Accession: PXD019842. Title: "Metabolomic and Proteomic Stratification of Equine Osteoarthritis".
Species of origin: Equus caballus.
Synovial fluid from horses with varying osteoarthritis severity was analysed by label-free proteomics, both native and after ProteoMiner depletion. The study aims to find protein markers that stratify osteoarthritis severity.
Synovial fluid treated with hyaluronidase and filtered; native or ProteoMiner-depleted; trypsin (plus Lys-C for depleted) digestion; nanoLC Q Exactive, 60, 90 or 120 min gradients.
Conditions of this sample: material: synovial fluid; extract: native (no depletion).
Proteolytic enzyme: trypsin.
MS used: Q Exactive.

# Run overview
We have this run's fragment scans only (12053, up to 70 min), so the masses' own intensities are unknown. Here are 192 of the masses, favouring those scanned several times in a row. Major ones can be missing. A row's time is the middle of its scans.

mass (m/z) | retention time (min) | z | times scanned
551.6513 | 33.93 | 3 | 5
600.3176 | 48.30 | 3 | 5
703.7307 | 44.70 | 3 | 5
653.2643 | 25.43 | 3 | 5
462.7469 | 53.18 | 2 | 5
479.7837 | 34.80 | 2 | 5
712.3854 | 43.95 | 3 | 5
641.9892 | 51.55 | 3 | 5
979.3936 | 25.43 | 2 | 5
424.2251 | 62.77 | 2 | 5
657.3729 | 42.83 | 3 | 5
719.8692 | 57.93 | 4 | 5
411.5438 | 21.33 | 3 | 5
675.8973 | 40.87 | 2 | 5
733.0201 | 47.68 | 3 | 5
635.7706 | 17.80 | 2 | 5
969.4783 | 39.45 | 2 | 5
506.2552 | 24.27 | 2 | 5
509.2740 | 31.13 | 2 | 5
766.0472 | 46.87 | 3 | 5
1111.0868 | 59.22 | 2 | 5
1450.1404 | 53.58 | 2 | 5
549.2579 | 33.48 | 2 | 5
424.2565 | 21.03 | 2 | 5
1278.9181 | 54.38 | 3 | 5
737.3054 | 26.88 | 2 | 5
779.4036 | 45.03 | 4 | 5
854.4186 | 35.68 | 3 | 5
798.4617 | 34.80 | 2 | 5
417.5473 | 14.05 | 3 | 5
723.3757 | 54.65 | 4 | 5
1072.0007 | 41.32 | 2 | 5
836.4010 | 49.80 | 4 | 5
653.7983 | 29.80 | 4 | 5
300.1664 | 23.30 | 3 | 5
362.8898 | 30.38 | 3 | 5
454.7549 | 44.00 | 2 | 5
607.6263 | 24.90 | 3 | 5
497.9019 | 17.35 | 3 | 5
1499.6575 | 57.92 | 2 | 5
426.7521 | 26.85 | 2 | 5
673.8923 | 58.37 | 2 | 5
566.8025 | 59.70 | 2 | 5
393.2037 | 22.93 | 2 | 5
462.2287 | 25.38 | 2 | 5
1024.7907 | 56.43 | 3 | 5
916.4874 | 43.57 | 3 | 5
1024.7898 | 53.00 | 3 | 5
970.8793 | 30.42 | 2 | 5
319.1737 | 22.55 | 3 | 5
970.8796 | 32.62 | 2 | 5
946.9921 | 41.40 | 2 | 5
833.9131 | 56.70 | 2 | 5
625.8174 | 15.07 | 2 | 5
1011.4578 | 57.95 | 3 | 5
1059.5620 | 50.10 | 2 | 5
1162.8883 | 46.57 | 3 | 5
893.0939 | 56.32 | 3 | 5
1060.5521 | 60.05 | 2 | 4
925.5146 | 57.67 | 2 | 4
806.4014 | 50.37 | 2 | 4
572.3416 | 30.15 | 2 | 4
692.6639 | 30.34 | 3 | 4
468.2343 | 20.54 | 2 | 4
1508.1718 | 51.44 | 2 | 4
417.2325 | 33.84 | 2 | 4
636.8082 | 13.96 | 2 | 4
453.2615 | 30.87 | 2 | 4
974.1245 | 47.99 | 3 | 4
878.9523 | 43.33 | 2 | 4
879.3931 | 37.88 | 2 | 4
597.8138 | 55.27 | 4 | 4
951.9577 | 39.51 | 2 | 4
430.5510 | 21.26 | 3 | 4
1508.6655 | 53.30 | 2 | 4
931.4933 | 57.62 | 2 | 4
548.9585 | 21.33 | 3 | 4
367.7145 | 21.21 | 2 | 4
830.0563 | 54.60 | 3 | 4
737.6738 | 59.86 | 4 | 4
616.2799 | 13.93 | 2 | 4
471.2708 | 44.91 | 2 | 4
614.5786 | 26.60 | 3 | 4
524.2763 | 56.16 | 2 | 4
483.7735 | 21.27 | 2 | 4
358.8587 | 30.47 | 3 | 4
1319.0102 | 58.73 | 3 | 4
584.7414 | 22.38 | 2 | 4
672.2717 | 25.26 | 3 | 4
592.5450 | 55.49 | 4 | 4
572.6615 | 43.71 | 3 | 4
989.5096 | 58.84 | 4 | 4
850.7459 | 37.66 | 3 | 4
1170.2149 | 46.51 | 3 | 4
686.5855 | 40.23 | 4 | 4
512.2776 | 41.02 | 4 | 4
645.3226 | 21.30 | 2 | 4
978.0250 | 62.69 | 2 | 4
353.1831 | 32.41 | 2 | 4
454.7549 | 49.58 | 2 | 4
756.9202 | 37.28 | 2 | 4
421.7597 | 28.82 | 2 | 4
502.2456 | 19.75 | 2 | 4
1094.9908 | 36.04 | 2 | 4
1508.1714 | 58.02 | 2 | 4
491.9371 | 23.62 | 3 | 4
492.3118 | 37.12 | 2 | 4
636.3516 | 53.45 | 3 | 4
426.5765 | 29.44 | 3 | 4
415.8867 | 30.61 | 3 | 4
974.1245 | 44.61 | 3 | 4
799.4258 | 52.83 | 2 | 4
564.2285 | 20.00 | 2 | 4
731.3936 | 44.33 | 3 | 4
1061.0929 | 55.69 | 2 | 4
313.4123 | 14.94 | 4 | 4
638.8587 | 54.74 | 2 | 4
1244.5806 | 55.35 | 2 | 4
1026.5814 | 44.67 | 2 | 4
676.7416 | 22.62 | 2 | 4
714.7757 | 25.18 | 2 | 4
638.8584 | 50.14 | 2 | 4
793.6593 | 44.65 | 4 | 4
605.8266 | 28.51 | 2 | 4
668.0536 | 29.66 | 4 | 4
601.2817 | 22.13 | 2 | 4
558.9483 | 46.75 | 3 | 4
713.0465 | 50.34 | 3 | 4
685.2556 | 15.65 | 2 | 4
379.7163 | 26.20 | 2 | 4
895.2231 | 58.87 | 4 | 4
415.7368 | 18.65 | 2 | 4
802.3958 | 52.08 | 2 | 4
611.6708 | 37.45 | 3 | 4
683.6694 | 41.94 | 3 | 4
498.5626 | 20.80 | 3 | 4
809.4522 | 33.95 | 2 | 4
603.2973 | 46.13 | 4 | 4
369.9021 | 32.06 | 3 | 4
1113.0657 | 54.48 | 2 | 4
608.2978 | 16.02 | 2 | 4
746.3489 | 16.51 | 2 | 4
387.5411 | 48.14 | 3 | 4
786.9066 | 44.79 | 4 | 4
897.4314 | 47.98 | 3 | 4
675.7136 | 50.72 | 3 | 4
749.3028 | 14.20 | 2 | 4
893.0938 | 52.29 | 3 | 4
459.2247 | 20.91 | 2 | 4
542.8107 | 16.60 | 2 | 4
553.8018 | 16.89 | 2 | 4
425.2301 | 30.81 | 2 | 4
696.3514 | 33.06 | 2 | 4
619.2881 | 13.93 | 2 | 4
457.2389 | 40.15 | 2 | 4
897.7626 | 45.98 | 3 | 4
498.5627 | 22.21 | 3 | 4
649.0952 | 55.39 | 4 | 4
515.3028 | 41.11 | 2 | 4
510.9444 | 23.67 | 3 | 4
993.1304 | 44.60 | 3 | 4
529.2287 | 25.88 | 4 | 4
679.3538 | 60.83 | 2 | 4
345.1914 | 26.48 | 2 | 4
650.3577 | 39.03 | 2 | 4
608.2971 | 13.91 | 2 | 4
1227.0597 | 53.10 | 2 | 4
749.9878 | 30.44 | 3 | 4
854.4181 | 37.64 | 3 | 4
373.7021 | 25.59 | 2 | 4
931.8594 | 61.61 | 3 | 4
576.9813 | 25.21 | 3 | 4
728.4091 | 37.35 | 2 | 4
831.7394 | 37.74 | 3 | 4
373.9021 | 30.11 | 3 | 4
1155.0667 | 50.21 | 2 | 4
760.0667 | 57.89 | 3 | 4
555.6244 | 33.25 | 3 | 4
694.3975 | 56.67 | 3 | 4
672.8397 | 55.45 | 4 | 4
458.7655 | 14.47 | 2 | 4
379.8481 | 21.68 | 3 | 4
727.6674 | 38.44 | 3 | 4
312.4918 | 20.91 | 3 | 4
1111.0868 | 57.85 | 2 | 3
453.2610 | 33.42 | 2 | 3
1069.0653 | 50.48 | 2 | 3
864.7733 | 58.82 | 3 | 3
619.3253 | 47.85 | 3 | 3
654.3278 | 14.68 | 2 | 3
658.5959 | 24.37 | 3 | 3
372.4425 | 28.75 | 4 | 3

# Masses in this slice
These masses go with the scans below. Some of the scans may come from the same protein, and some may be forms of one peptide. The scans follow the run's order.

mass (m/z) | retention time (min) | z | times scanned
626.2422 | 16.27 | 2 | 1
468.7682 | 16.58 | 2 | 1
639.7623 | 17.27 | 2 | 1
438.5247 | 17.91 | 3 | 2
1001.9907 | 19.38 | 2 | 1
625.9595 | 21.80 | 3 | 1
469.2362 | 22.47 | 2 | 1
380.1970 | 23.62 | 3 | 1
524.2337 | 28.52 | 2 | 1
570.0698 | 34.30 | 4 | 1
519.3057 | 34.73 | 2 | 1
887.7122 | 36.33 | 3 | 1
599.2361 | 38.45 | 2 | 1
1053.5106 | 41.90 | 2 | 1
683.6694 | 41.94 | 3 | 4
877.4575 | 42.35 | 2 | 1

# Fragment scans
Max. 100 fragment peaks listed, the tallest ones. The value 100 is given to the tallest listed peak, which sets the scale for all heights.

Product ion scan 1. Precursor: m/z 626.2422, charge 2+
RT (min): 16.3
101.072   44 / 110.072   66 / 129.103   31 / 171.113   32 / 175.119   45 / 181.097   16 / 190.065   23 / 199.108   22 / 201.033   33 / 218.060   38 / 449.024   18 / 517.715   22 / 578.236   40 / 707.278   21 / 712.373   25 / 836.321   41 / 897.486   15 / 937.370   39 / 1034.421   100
Sequences that fit:
1. GC(+57.02)PTEEGC(+57.02)GER (99%)
Annotated peaks: 171.113 -> PT-CO internal, 175.119 -> y1, 181.097 -> PT-H2O internal, 190.065 -> a2, 199.108 -> PT internal, 218.060 -> b2, 517.715 -> y9²⁺, 578.236 -> y5, 707.278 -> y6, 836.321 -> y7, 937.370 -> y8, 1034.421 -> y9

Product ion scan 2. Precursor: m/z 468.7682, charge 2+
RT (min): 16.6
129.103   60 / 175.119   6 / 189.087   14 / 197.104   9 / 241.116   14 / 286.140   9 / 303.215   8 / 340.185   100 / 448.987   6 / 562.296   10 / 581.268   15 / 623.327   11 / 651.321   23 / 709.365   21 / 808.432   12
Sequences that fit:
1. KVFSGDRK (99%)
Annotated peaks: 129.103 -> y1-H2O, 303.215 -> y2, 562.296 -> y5, 709.365 -> y6, 808.432 -> y7

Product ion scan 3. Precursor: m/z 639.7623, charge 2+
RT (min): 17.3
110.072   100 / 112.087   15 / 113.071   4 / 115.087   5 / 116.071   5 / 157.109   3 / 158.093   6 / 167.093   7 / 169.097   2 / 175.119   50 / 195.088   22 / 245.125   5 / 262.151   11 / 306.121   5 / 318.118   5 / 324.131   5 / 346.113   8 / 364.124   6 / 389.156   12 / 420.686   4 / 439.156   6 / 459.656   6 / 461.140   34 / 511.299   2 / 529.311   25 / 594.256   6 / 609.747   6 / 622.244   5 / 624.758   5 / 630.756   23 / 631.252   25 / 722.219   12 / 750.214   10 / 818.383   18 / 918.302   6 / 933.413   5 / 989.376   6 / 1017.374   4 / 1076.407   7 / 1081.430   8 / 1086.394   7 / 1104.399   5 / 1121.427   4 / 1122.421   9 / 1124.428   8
Sequences that fit:
1. HGEDC(+57.02)EPAVSR plus a sodium ion in place of a proton (+21.982 Da), site not determined (90%)
Annotated peaks: 110.072 -> H immonium, 112.087 -> R-NH3 immonium, 157.109 -> y1-H2O, 158.093 -> y1-NH3, 167.093 -> a2, 169.097 -> PA internal, 175.119 -> y1, 195.088 -> b2, 245.125 -> y2-NH3, 262.151 -> y2, 318.118 -> a3, 346.113 -> b3, 459.656 -> b8²⁺, 461.140 -> b4, 511.299 -> y5-H2O, 529.311 -> y5, 630.756 -> precursor-H2O²⁺, 631.252 -> precursor-NH3²⁺, 722.219 -> a6, 750.214 -> b6, 818.383 -> y7, 918.302 -> b8, 933.413 -> y8, 989.376 -> a9, 1017.374 -> b9, 1076.407 -> a10, 1086.394 -> b10-H2O, 1104.399 -> b10, 1124.428 -> y10-NH3

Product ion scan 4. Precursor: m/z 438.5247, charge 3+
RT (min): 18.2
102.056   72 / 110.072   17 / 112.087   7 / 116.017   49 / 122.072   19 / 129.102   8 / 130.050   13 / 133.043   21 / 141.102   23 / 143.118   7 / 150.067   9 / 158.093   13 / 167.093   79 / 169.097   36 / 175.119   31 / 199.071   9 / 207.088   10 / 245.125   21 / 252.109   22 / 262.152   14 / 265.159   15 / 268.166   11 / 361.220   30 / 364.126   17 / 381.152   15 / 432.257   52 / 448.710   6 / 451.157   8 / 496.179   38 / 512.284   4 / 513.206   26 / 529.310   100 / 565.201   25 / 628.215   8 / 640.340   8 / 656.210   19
Compared with scan 3, the neutral mass is about 35.04 Da heavier. Recurring here: scan 3's y1, y2 and y5. Shifted by that mass: scan 3's b3 to 381.152, b4 to 496.179.
Sequences that fit:
1. (+57.02)-HGEDC(+57.02)EPAVSR (60%)
2. H(+57.02)GEDC(+57.02)EPAVSR (10%)
Too few site-determining ions to place the modification firmly.
Annotated peaks (first sequence): 102.056 -> E immonium, 110.072 -> H immonium, 112.087 -> R-NH3 immonium, 133.043 -> C(cam) immonium, 141.102 -> PA-CO internal, 158.093 -> y1-NH3, 167.093 -> a1, 169.097 -> PA internal, 175.119 -> y1, 245.125 -> y2-NH3, 252.109 -> b2, 262.152 -> y2, 265.159 -> y5²⁺, 268.166 -> PAV internal, 361.220 -> y3, 381.152 -> b3, 432.257 -> y4, 496.179 -> b4, 512.284 -> y5-NH3, 529.310 -> y5, 628.215 -> a5, 640.340 -> y6-H2O, 656.210 -> b5

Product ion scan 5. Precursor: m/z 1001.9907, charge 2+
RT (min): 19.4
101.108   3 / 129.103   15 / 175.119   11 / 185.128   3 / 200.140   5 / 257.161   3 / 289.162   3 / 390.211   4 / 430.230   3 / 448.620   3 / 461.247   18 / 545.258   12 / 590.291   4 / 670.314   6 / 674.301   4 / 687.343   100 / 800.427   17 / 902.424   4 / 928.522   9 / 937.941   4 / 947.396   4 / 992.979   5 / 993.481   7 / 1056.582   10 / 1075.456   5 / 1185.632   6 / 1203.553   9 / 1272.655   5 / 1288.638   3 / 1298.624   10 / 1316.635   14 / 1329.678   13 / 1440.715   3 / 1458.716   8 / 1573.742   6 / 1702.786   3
Sequences that fit:
1. KATEDEGSEQKIPEATNR (99%)
Annotated peaks: 101.108 -> a1, 175.119 -> y1, 200.140 -> b2, 257.161 -> QK internal, 289.162 -> y2, 390.211 -> y3, 430.230 -> b4, 461.247 -> y4, 545.258 -> b5, 590.291 -> y5, 670.314 -> y6-NH3, 674.301 -> b6, 687.343 -> y6, 800.427 -> y7, 902.424 -> y16²⁺, 928.522 -> y8, 937.941 -> y17²⁺, 947.396 -> b9, 992.979 -> precursor-H2O²⁺, 993.481 -> precursor-NH3²⁺, 1056.582 -> y9, 1075.456 -> b10, 1185.632 -> y10, 1203.553 -> b11, 1272.655 -> y11, 1288.638 -> a12, 1298.624 -> b12-H2O, 1316.635 -> b12, 1329.678 -> y12, 1440.715 -> y13-H2O, 1458.716 -> y13, 1573.742 -> y14, 1702.786 -> y15

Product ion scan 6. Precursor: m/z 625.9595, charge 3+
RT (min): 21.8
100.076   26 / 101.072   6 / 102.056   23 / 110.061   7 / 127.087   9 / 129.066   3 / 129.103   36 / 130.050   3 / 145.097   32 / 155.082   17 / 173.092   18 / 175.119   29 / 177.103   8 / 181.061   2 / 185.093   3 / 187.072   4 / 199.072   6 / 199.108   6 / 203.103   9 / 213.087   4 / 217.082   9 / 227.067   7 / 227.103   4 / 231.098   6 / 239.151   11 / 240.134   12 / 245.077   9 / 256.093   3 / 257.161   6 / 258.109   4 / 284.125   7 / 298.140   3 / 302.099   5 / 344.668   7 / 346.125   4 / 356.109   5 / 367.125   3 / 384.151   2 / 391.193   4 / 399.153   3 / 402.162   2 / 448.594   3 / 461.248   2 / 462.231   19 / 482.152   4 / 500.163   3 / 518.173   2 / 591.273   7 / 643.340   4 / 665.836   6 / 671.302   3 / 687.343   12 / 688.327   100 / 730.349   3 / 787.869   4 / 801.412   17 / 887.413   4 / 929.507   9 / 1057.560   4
Sequences that fit:
1. ATEDEGSEQKIPEATN(+0.98)R (98%)
Annotated peaks: 101.072 -> Q immonium, 102.056 -> E immonium, 145.097 -> a2, 155.082 -> b2-H2O, 173.092 -> b2, 175.119 -> y1, 187.072 -> EG internal, 199.072 -> SE-H2O internal, 199.108 -> PE-CO internal, 203.103 -> TE-CO internal, 213.087 -> TE-H2O internal, 217.082 -> SE internal, 227.067 -> ED-H2O internal, 227.103 -> PE internal, 231.098 -> TE internal, 245.077 -> ED internal, 257.161 -> QK internal, 258.109 -> EQ internal, 284.125 -> b3-H2O, 298.140 -> PEA internal, 302.099 -> DEG internal, 344.668 -> y6²⁺, 346.125 -> TED internal, 391.193 -> y3, 399.153 -> b4-H2O, 402.162 -> GSEQ internal, 462.231 -> y4, 591.273 -> y5, 665.836 -> y12²⁺, 671.302 -> y6-NH3, 688.327 -> y6, 730.349 -> y13²⁺, 787.869 -> y14²⁺, 801.412 -> y7, 929.507 -> y8, 1057.560 -> y9

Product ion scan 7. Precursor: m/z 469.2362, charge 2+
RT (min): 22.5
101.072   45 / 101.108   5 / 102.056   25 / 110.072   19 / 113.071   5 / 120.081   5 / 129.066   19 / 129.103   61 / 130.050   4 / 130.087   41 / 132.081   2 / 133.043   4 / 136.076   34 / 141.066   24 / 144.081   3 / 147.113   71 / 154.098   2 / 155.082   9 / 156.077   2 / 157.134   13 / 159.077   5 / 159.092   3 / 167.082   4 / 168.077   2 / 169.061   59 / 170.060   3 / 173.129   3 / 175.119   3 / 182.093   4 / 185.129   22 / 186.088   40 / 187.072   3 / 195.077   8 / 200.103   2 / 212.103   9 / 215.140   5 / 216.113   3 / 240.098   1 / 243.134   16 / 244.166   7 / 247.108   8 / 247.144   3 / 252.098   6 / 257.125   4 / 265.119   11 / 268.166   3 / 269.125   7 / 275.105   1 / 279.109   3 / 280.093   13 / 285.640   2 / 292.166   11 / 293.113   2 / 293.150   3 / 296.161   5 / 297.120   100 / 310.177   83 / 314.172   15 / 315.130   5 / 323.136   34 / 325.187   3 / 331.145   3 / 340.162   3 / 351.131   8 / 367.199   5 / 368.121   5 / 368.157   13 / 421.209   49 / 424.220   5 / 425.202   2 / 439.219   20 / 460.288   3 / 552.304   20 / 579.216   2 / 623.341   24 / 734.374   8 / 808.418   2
Sequences that fit:
1. EGQALEYK (99%)
Annotated peaks: 101.072 -> Q immonium, 101.108 -> K immonium, 102.056 -> a1, 129.103 -> y1-H2O, 130.087 -> y1-NH3, 136.076 -> Y immonium, 147.113 -> y1, 157.134 -> AL-CO internal, 159.077 -> a2, 169.061 -> b2-H2O, 185.129 -> AL internal, 186.088 -> GQ internal, 187.072 -> b2, 200.103 -> QA internal, 215.140 -> LE-CO internal, 243.134 -> LE internal, 257.125 -> GQA internal, 265.119 -> EY-CO internal, 275.105 -> EY-H2O internal, 292.166 -> y2-H2O, 293.113 -> EY internal, 293.150 -> y2-NH3, 296.161 -> ALE-H2O internal, 297.120 -> b3-H2O, 310.177 -> y2, 314.172 -> ALE internal, 315.130 -> b3, 367.199 -> y6-H2O²⁺, 368.157 -> b4-H2O, 421.209 -> y3-H2O, 439.219 -> y3, 552.304 -> y4, 623.341 -> y5, 734.374 -> y6-NH3, 808.418 -> y7

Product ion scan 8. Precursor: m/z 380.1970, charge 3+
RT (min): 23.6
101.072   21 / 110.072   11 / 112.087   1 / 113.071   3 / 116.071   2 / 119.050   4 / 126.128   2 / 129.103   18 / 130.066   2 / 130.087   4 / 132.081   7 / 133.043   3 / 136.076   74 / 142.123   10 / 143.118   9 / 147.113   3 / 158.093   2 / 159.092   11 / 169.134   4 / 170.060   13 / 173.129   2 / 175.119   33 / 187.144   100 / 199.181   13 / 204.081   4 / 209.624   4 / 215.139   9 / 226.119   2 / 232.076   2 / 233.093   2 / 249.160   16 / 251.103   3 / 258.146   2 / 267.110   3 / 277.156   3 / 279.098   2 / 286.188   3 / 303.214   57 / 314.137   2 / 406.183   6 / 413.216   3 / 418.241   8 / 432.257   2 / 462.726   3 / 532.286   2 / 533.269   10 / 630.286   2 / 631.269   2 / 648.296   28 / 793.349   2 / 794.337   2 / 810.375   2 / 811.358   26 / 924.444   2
Sequences that fit: no reliable match

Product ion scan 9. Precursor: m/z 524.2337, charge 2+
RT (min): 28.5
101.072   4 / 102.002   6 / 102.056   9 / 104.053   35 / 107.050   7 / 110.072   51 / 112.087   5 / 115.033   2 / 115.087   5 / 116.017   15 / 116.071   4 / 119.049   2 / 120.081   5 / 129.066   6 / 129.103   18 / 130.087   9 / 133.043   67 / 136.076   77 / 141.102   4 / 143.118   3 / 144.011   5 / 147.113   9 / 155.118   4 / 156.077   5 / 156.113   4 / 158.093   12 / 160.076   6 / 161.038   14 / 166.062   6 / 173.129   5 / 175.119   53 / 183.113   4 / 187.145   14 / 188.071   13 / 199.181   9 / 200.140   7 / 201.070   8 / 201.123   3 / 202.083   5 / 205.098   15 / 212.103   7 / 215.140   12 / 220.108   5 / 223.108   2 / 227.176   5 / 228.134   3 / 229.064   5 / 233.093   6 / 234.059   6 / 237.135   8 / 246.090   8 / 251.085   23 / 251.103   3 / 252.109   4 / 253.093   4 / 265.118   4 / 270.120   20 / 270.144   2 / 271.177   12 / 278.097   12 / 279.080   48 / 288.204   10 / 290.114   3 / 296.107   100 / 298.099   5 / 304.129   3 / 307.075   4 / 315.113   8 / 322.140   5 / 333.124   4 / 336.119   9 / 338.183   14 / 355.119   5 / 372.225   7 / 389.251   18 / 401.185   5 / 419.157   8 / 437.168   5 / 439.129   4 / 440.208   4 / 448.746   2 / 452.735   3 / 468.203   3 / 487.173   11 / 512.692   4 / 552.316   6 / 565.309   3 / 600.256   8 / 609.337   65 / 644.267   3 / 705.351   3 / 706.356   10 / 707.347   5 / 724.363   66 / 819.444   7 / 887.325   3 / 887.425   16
Sequences that fit:
1. C(+57.02)YDGYTLR (99%)
Annotated peaks: 112.087 -> R-NH3 immonium, 133.043 -> a1, 136.076 -> Y immonium, 158.093 -> y1-NH3, 175.119 -> y1, 187.145 -> TL-CO internal, 215.140 -> TL internal, 265.118 -> YT internal, 271.177 -> y2-NH3, 288.204 -> y2, 296.107 -> a2, 304.129 -> GYT-H2O internal, 322.140 -> GYT internal, 336.119 -> YDG internal, 372.225 -> y3-NH3, 389.251 -> y3, 437.168 -> DGYT internal, 439.129 -> b3, 552.316 -> y4, 609.337 -> y5, 706.356 -> y6-H2O, 724.363 -> y6, 887.425 -> y7

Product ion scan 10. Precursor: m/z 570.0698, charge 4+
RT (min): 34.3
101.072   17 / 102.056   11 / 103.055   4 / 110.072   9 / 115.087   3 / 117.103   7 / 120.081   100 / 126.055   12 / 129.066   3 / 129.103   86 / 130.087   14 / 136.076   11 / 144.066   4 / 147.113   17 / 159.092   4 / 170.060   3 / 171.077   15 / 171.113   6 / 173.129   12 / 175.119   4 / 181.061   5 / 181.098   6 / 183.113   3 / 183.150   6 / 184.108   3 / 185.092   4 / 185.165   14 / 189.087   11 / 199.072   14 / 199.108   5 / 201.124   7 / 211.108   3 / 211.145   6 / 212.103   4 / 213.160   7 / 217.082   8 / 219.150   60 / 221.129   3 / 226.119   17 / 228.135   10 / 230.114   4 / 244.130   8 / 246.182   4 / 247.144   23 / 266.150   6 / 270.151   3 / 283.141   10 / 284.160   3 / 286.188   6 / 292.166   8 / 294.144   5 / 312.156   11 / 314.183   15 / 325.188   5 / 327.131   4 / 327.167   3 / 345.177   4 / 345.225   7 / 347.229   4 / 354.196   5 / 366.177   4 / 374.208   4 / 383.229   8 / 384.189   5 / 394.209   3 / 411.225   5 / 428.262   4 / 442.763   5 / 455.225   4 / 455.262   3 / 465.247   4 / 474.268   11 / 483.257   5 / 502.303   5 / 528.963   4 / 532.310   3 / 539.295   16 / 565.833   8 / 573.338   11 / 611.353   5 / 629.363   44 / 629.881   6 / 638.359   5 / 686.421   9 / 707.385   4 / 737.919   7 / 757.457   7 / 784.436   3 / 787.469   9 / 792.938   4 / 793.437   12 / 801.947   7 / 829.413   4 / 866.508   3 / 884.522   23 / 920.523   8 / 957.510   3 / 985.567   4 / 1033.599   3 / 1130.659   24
Sequences that fit:
1. ESLVFVQTDKPIYKPGQTVK (99%)
Annotated peaks: 101.072 -> Q immonium, 102.056 -> a1, 120.081 -> F immonium, 129.103 -> y1-H2O, 130.087 -> y1-NH3, 136.076 -> Y immonium, 147.113 -> y1, 189.087 -> a2, 199.072 -> b2-H2O, 217.082 -> b2, 246.182 -> y2, 283.141 -> PGQ internal, 312.156 -> b3-H2O, 327.167 -> TDK-H2O internal, 345.177 -> TDK internal, 347.229 -> y3, 374.208 -> PIY internal, 384.189 -> PGQT internal, 411.225 -> b4-H2O, 483.257 -> PGQTV internal, 502.303 -> KPIY internal, 532.310 -> y5, 565.833 -> y10²⁺, 611.353 -> y6-H2O, 629.363 -> y6, 629.881 -> y11²⁺, 737.919 -> y13²⁺, 757.457 -> y7, 792.938 -> y14-H2O²⁺, 793.437 -> y14-NH3²⁺, 801.947 -> y14²⁺, 920.523 -> y8, 957.510 -> b17-NH3²⁺, 1033.599 -> y9, 1130.659 -> y10

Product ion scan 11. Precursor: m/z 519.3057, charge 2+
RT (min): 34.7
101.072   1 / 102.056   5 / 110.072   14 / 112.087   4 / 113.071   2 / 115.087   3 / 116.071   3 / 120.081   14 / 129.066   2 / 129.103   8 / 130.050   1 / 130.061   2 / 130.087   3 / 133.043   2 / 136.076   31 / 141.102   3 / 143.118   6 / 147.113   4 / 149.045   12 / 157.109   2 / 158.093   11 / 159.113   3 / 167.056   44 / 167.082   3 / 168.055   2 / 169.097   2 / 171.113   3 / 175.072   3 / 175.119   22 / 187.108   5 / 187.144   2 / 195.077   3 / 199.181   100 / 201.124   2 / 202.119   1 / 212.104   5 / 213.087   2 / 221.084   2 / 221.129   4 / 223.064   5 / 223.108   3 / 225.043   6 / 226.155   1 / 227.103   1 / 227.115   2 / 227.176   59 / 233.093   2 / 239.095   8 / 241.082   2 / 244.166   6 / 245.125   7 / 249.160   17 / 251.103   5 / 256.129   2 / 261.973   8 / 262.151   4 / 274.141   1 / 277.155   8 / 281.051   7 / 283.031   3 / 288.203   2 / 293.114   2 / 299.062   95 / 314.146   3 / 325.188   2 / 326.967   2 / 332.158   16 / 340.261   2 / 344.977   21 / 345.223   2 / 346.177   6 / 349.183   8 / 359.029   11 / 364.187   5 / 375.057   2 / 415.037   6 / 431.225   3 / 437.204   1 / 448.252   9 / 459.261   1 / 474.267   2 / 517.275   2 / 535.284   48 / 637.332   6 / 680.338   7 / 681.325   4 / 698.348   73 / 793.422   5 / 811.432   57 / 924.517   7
Sequences that fit:
1. LLIYSVSSR (99%)
Annotated peaks: 112.087 -> R-NH3 immonium, 136.076 -> Y immonium, 157.109 -> y1-H2O, 158.093 -> y1-NH3, 159.113 -> SV-CO internal, 169.097 -> SV-H2O internal, 175.072 -> SS internal, 175.119 -> y1, 187.108 -> SV internal, 199.181 -> a2, 223.108 -> YS-CO internal, 227.176 -> b2, 233.093 -> YS-H2O internal, 245.125 -> y2-NH3, 249.160 -> IY-CO internal, 251.103 -> YS internal, 256.129 -> SVS-H2O internal, 262.151 -> y2, 274.141 -> SVS internal, 277.155 -> IY internal, 332.158 -> y3-NH3, 340.261 -> b3, 346.177 -> IYS-H2O internal, 349.183 -> y3, 364.187 -> IYS internal, 431.225 -> y4-NH3, 437.204 -> YSVS internal, 448.252 -> y4, 517.275 -> y5-H2O, 535.284 -> y5, 680.338 -> y6-H2O, 681.325 -> y6-NH3, 698.348 -> y6, 793.422 -> y7-H2O, 811.432 -> y7, 924.517 -> y8

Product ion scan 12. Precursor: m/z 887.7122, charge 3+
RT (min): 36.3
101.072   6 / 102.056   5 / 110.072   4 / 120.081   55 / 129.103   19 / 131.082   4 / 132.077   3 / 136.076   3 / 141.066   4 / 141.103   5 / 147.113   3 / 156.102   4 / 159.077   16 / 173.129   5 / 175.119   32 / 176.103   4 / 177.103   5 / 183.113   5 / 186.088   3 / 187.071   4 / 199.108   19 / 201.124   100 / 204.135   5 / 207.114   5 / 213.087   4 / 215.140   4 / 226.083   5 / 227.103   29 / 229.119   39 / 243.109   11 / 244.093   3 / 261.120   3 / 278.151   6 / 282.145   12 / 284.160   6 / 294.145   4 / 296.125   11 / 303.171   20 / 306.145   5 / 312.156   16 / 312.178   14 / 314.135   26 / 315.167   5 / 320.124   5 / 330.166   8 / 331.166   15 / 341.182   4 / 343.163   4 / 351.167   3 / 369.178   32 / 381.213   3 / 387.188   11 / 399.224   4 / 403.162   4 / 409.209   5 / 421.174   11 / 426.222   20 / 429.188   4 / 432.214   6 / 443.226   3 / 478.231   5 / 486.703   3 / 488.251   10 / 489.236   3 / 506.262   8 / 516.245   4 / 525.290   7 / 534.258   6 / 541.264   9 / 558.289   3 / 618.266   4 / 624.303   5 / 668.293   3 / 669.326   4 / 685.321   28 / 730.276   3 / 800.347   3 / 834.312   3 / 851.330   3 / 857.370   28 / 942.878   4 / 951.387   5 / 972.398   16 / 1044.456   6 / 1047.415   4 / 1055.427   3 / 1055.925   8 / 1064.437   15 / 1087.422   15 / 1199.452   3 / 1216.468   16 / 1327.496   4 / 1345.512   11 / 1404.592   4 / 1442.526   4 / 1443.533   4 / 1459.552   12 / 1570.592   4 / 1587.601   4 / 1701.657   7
Sequences that fit:
1. DLTGFPESLNQNEEDDGDC(+57.02)VNHR (99%)
Annotated peaks: 101.072 -> Q immonium, 102.056 -> E immonium, 110.072 -> H immonium, 120.081 -> F immonium, 131.082 -> TG-CO internal, 141.066 -> TG-H2O internal, 159.077 -> TG internal, 175.119 -> y1, 199.108 -> PE-CO internal, 201.124 -> a2, 215.140 -> LT internal, 227.103 -> PE internal, 229.119 -> b2, 243.109 -> NQ internal, 296.125 -> PES-H2O internal, 306.145 -> TGF internal, 312.156 -> b3-H2O, 312.178 -> y2, 314.135 -> PES internal, 315.167 -> SLN internal, 330.166 -> b3, 343.163 -> y5²⁺, 369.178 -> b4-H2O, 387.188 -> b4, 426.222 -> y3, 429.188 -> y7²⁺, 443.226 -> SLNQ internal, 486.703 -> y8²⁺, 506.262 -> a5, 516.245 -> b5-H2O, 525.290 -> y4, 534.258 -> b5, 541.264 -> PESLN internal, 668.293 -> y5-NH3, 669.326 -> PESLNQ internal, 685.321 -> y5, 730.276 -> y12²⁺, 800.347 -> y6, 851.330 -> y14²⁺, 857.370 -> y7, 942.878 -> y16-NH3²⁺, 951.387 -> y16²⁺, 972.398 -> y8, 1055.427 -> y18-H2O²⁺, 1055.925 -> y18-NH3²⁺, 1064.437 -> y18²⁺, 1087.422 -> y9, 1216.468 -> y10, 1327.496 -> y11-H2O, 1345.512 -> y11, 1442.526 -> y12-NH3, 1443.533 -> y12-NH3 isotope, 1459.552 -> y12, 1570.592 -> y13-NH3, 1587.601 -> y13, 1701.657 -> y14
Probable co-eluting peptide: ADGQSC(+57.02)LASMMYQEGK/2 at m/z 888.38, with 147.113 -> y1, 187.071 -> b2, 204.135 -> y2, 244.093 -> b3, 624.303 -> y5, 1044.456 -> y9, 1404.592 -> y12

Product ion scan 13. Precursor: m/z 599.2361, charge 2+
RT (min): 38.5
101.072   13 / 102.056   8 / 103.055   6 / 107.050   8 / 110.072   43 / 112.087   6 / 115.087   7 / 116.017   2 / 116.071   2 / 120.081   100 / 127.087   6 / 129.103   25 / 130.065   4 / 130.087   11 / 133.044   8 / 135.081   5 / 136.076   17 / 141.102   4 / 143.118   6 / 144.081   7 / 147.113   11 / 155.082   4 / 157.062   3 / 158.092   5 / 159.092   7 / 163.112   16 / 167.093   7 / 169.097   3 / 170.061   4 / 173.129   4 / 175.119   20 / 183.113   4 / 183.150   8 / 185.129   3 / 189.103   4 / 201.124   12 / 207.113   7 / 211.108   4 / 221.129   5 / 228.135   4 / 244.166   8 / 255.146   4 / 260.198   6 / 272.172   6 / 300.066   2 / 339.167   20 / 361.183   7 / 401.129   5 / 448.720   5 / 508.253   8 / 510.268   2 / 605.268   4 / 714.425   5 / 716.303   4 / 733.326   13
Sequences that fit: no confident match

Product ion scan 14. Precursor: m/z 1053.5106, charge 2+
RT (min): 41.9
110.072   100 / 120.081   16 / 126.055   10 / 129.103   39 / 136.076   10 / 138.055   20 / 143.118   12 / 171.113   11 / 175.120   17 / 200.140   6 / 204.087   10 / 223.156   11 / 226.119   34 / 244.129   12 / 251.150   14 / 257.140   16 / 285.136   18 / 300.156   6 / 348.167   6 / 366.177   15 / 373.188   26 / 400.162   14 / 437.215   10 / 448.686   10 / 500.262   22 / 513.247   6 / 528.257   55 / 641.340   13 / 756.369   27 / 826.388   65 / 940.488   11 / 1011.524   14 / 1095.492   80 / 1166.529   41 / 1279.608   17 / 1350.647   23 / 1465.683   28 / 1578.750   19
Sequences that fit:
1. (+57.02)-VSFHLDALAPGDGGLYTC(+57.02)R (70%)
Annotated peaks: 110.072 -> H immonium, 120.081 -> F immonium, 129.103 -> a1, 136.076 -> Y immonium, 143.118 -> GL-CO internal, 171.113 -> GL internal, 175.120 -> y1, 223.156 -> HL-CO internal, 226.119 -> b2-H2O, 244.129 -> b2, 251.150 -> HL internal, 257.140 -> FH-CO internal, 285.136 -> FH internal, 300.156 -> LDA internal, 366.177 -> HLD internal, 373.188 -> b3-H2O, 437.215 -> HLDA internal, 500.262 -> a4, 513.247 -> FHLD internal, 528.257 -> b4, 641.340 -> b5, 756.369 -> b6, 826.388 -> y7, 940.488 -> b8, 1011.524 -> b9, 1095.492 -> y10, 1166.529 -> y11, 1279.608 -> y12, 1350.647 -> y13, 1465.683 -> y14, 1578.750 -> y15

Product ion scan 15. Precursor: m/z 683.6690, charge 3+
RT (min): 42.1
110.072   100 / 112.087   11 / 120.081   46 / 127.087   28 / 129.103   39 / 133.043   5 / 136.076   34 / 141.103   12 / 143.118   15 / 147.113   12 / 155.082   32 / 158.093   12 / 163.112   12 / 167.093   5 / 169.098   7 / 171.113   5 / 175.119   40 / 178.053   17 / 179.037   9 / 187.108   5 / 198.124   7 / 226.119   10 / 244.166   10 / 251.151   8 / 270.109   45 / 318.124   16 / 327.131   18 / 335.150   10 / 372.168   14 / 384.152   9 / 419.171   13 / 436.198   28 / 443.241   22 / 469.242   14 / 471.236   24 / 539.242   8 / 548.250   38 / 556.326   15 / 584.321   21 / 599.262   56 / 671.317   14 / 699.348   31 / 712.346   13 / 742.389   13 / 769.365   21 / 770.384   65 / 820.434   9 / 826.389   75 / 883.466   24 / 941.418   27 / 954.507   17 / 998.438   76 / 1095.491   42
Sequences that fit:
1. VSFHLDALAPGDGGLYTC(+57.02)R (99%)
Annotated peaks: 110.072 -> H immonium, 112.087 -> R-NH3 immonium, 120.081 -> F immonium, 127.087 -> PG-CO internal, 133.043 -> C(cam) immonium, 136.076 -> Y immonium, 143.118 -> GL-CO internal, 155.082 -> PG internal, 158.093 -> y1-NH3, 169.098 -> b2-H2O, 171.113 -> GL internal, 175.119 -> y1, 187.108 -> b2, 226.119 -> APG internal, 251.151 -> HL internal, 270.109 -> PGD internal, 318.124 -> y2-NH3, 327.131 -> PGDG internal, 335.150 -> y2, 372.168 -> SFH internal, 384.152 -> PGDGG internal, 419.171 -> y3-NH3, 436.198 -> y3, 443.241 -> a4, 471.236 -> b4, 539.242 -> y10-H2O²⁺, 548.250 -> y10²⁺, 556.326 -> a5, 584.321 -> b5, 599.262 -> y4, 699.348 -> b6, 712.346 -> y5, 742.389 -> a7, 769.365 -> y6, 770.384 -> b7, 826.389 -> y7, 883.466 -> b8, 941.418 -> y8, 954.507 -> b9, 998.438 -> y9, 1095.491 -> y10

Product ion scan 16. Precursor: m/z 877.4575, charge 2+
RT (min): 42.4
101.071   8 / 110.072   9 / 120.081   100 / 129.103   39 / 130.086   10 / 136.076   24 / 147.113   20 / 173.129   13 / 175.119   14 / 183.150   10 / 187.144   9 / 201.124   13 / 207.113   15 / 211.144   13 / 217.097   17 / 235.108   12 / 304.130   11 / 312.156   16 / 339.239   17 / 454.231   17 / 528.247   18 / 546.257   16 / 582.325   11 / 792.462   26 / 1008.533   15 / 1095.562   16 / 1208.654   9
Sequences that fit:
1. (-17.03)-QLSFSLSSEPIKGSYK (99%)
Annotated peaks: 101.071 -> Q immonium, 120.081 -> F immonium, 129.103 -> y1-H2O, 130.086 -> y1-NH3, 136.076 -> Y immonium, 147.113 -> y1, 173.129 -> LS-CO internal, 183.150 -> PI-CO internal, 201.124 -> LS internal, 207.113 -> b2-H2O, 211.144 -> PI internal, 217.097 -> SF-H2O internal, 235.108 -> SF internal, 312.156 -> b3, 339.239 -> PIK internal, 454.231 -> y4, 528.247 -> b5-H2O, 546.257 -> b5, 582.325 -> y5, 792.462 -> y7, 1008.533 -> y9, 1095.562 -> y10, 1208.654 -> y11

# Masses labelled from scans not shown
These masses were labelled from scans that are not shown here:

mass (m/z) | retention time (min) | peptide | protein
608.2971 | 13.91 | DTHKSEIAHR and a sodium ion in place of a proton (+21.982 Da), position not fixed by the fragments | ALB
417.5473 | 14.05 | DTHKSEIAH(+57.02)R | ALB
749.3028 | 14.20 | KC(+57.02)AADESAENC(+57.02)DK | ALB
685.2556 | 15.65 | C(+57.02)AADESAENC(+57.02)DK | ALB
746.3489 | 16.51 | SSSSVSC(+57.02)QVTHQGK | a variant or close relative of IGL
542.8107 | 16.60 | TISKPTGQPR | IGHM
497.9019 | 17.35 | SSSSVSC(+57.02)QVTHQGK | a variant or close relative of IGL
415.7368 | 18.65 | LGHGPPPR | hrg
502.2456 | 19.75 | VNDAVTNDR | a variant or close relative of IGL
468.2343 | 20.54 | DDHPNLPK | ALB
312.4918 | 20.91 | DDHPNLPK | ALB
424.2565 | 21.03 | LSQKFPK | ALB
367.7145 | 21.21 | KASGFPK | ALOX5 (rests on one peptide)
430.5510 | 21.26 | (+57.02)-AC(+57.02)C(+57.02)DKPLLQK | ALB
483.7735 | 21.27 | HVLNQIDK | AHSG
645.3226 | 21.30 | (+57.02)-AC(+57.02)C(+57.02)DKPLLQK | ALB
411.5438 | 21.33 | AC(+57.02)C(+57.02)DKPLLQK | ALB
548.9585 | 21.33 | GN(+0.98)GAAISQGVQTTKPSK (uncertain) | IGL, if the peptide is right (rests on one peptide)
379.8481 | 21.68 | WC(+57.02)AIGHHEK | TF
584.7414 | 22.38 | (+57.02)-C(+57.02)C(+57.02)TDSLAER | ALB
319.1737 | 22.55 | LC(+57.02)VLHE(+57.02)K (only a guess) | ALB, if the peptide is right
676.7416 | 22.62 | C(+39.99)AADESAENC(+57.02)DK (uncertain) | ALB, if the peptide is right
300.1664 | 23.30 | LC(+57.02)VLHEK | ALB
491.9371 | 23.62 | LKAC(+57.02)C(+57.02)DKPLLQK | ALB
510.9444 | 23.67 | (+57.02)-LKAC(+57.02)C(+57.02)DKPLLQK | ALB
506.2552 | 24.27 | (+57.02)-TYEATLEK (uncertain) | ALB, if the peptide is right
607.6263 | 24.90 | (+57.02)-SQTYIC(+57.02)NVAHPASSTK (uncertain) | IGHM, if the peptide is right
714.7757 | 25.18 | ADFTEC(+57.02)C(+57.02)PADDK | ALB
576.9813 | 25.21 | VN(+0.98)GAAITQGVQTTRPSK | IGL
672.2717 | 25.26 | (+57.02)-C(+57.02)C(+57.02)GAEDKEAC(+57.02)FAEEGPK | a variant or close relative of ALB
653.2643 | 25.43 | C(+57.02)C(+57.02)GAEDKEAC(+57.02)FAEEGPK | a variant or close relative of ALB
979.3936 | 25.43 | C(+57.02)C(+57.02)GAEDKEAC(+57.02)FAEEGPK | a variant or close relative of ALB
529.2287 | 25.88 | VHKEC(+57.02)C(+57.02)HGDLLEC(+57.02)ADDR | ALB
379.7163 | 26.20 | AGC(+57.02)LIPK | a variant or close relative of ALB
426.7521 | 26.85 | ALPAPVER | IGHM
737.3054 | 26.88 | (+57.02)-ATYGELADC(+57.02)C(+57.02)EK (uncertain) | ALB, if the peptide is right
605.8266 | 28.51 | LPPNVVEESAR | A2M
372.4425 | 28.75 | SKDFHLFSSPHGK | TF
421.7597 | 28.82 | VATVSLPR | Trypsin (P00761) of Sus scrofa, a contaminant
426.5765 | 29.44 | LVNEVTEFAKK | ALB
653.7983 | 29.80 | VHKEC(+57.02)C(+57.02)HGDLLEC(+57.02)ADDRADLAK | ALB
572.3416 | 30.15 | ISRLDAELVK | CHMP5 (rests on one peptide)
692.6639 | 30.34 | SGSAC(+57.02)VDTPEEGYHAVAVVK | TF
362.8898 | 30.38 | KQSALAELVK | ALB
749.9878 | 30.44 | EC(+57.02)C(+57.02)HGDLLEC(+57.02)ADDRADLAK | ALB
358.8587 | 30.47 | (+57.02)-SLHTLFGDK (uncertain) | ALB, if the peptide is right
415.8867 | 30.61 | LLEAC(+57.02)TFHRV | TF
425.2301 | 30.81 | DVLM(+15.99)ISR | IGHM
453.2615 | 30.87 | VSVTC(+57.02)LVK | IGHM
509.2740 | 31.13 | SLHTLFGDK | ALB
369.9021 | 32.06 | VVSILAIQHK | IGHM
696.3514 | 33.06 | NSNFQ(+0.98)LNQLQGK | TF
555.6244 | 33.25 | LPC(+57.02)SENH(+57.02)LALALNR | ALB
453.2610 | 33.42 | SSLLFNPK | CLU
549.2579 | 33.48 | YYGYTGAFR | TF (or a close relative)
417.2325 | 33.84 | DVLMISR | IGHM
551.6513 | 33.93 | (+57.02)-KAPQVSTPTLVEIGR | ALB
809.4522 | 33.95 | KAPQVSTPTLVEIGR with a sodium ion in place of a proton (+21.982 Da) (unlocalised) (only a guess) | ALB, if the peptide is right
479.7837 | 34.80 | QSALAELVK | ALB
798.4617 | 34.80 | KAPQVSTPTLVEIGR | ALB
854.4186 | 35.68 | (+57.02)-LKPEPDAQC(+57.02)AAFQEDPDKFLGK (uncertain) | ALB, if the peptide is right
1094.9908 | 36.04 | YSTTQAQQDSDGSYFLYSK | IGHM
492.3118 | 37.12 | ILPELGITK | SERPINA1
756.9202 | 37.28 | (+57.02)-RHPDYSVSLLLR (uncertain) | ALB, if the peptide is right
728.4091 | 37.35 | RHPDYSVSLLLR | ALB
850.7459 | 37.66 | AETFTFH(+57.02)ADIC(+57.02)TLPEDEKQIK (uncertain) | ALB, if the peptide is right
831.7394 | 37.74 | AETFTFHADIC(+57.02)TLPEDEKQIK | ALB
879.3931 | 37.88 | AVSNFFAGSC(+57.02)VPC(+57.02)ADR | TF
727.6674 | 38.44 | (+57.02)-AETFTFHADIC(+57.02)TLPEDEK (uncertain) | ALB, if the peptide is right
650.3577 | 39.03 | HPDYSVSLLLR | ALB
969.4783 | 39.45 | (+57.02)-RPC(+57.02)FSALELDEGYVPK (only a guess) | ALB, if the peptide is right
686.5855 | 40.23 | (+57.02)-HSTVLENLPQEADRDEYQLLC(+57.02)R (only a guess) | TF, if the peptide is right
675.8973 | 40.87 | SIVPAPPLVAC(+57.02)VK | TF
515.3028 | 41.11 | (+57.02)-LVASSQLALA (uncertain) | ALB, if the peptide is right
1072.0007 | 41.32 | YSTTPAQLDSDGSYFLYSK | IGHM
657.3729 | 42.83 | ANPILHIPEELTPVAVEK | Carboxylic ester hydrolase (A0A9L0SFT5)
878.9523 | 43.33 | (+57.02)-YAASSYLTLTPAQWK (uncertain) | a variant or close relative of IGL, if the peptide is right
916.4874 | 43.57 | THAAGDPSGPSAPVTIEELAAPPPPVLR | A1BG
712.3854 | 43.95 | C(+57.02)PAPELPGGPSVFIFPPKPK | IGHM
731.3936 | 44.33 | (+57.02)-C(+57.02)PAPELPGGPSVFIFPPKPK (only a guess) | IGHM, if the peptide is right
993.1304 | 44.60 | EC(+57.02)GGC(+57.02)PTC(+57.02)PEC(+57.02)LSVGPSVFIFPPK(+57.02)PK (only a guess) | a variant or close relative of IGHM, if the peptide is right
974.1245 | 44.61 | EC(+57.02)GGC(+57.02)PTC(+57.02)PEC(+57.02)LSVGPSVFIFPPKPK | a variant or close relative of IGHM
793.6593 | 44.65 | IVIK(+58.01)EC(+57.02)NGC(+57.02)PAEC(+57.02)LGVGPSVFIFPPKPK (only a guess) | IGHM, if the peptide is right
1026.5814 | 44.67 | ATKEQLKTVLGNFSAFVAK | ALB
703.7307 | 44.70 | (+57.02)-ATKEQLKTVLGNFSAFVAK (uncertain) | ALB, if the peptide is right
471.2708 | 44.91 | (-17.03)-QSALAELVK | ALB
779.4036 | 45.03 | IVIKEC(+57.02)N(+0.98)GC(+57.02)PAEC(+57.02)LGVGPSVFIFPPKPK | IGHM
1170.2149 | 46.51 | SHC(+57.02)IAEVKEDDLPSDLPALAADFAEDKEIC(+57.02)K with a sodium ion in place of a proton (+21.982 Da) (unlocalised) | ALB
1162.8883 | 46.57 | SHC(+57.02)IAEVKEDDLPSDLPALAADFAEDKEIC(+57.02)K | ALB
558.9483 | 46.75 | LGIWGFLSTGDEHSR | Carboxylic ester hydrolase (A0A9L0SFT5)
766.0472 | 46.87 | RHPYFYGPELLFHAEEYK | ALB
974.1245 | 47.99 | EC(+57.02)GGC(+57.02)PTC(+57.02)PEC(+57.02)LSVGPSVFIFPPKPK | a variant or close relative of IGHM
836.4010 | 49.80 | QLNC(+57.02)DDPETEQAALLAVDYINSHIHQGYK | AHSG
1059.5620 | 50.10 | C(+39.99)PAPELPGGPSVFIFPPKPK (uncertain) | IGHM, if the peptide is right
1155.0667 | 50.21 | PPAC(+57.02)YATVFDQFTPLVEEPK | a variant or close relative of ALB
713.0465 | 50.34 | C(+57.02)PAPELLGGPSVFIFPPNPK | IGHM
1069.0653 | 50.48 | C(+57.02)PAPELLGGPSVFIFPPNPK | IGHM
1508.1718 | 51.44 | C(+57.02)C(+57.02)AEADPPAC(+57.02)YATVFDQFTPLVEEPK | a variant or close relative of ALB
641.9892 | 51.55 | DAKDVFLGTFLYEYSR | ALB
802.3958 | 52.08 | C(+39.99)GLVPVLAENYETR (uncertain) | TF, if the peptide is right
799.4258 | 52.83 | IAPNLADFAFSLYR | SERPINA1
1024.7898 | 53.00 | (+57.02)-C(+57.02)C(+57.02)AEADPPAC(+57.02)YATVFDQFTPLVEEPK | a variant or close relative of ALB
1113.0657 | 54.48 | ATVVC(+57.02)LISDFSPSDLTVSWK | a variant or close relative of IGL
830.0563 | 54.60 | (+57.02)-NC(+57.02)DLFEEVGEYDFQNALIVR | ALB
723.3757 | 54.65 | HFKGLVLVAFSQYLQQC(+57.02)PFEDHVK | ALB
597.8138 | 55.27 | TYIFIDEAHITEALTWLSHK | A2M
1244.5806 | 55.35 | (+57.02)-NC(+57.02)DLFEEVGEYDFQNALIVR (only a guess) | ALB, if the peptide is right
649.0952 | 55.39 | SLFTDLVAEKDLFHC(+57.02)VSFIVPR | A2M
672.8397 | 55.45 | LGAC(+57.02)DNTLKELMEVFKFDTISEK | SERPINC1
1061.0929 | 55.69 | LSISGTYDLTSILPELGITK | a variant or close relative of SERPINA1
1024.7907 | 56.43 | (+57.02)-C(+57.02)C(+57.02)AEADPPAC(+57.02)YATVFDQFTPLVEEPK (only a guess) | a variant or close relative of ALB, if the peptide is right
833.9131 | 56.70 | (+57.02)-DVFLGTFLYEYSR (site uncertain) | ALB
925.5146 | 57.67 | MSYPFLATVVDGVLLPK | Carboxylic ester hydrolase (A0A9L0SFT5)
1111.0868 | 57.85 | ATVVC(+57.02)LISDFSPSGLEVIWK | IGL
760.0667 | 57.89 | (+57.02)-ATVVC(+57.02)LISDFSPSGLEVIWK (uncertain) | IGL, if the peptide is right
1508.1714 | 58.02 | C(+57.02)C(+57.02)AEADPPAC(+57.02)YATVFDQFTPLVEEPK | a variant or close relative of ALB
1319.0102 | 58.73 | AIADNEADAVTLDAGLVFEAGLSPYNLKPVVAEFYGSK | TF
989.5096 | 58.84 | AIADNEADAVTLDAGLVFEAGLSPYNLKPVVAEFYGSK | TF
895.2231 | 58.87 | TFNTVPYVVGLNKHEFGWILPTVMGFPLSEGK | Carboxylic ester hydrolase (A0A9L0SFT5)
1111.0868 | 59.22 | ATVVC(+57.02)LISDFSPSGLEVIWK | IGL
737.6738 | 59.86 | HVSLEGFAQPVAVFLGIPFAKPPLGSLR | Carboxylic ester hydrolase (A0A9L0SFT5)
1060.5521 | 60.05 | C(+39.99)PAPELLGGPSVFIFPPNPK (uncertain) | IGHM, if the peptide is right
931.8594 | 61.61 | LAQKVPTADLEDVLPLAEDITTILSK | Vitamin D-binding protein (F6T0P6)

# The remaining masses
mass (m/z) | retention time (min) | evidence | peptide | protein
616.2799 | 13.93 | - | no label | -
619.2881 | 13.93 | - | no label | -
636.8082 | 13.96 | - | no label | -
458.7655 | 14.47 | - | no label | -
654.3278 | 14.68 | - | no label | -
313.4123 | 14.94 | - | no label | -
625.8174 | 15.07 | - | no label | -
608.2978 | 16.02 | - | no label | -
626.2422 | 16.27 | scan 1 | GC(+57.02)PTEEGC(+57.02)GER | Complement component C7 (A0A9L0TLN0)
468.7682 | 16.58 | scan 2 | KVFSGDRK | Complement component C7 (A0A9L0TLN0)
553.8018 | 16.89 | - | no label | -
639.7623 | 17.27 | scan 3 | HGEDC(+57.02)EPAVSR + a sodium ion in place of a proton (+21.982 Da) (site open) | hrg
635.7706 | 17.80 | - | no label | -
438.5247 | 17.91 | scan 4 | (+57.02)-HGEDC(+57.02)EPAVSR (uncertain) | hrg, if the peptide is right
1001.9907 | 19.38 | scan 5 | KATEDEGSEQKIPEATNR | SERPINC1
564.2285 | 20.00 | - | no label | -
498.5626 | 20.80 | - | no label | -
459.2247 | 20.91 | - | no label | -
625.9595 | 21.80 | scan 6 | ATEDEGSEQKIPEATN(+0.98)R | SERPINC1
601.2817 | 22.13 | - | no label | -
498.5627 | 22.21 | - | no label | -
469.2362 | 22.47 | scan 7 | EGQALEYK | CFB
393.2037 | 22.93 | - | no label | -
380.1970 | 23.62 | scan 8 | no label | -
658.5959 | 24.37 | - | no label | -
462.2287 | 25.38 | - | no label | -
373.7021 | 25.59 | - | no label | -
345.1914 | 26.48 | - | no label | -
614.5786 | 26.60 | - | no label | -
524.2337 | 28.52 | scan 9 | C(+57.02)YDGYTLR | CFB
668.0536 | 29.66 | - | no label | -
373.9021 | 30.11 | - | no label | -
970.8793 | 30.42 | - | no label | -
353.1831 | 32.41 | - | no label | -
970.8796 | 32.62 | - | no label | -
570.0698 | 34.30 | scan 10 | ESLVFVQTDKPIYKPGQTVK | A2M
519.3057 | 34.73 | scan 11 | LLIYSVSSR | a variant or close relative of IGL
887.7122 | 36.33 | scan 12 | DLTGFPESLNQNEEDDGDC(+57.02)VNHR | A2M
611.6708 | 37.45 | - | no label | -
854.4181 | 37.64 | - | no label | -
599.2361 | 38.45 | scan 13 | no label | -
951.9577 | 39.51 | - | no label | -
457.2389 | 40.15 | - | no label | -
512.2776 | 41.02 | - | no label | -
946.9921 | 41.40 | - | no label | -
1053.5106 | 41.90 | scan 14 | (+57.02)-VSFHLDALAPGDGGLYTC(+57.02)R (uncertain) | A1BG, if the peptide is right
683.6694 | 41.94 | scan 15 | VSFHLDALAPGDGGLYTC(+57.02)R | A1BG
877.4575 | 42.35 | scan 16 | (-17.03)-QLSFSLSSEPIKGSYK | A2M
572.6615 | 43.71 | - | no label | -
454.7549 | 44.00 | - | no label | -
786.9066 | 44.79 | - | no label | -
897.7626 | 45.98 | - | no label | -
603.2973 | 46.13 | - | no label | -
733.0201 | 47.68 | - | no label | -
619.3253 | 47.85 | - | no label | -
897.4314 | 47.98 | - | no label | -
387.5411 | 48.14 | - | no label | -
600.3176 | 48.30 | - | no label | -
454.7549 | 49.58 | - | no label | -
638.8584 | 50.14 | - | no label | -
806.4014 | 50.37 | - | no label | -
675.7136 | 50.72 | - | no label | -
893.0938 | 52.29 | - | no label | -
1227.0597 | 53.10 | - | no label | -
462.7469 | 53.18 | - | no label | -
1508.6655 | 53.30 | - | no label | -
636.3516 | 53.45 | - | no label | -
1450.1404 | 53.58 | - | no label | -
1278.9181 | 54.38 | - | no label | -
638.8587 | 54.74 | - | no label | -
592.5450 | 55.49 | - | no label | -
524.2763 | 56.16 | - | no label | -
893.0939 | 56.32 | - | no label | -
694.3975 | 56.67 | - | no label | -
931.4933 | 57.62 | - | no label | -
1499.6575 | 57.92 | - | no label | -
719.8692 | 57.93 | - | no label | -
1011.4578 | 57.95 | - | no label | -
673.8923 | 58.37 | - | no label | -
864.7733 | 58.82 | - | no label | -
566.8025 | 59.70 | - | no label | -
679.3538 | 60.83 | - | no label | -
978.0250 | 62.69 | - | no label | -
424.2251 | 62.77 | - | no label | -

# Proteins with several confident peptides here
- Scans 1 and 2: 2 peptides of Complement component C7 (C7, A0A9L0TLN0). These scans cover residues 291-301 and 380-387 of its 1056 residues.
- Scans 5 and 6: 2 peptides of Antithrombin-III (SERPINC1, A0A9L0S3J2). These scans cover residues 123-140 of its 524 residues.
- Scans 7 and 9: 2 peptides of Complement factor B (CFB, A0A3Q2IDD2). These scans cover residues 54-61 and 131-138 of its 768 residues.
- Scans 10 and 12: 2 peptides of Alpha-2-macroglobulin (A2M, F6RI47). These scans cover residues 126-145 and 626-648 of its 1476 residues.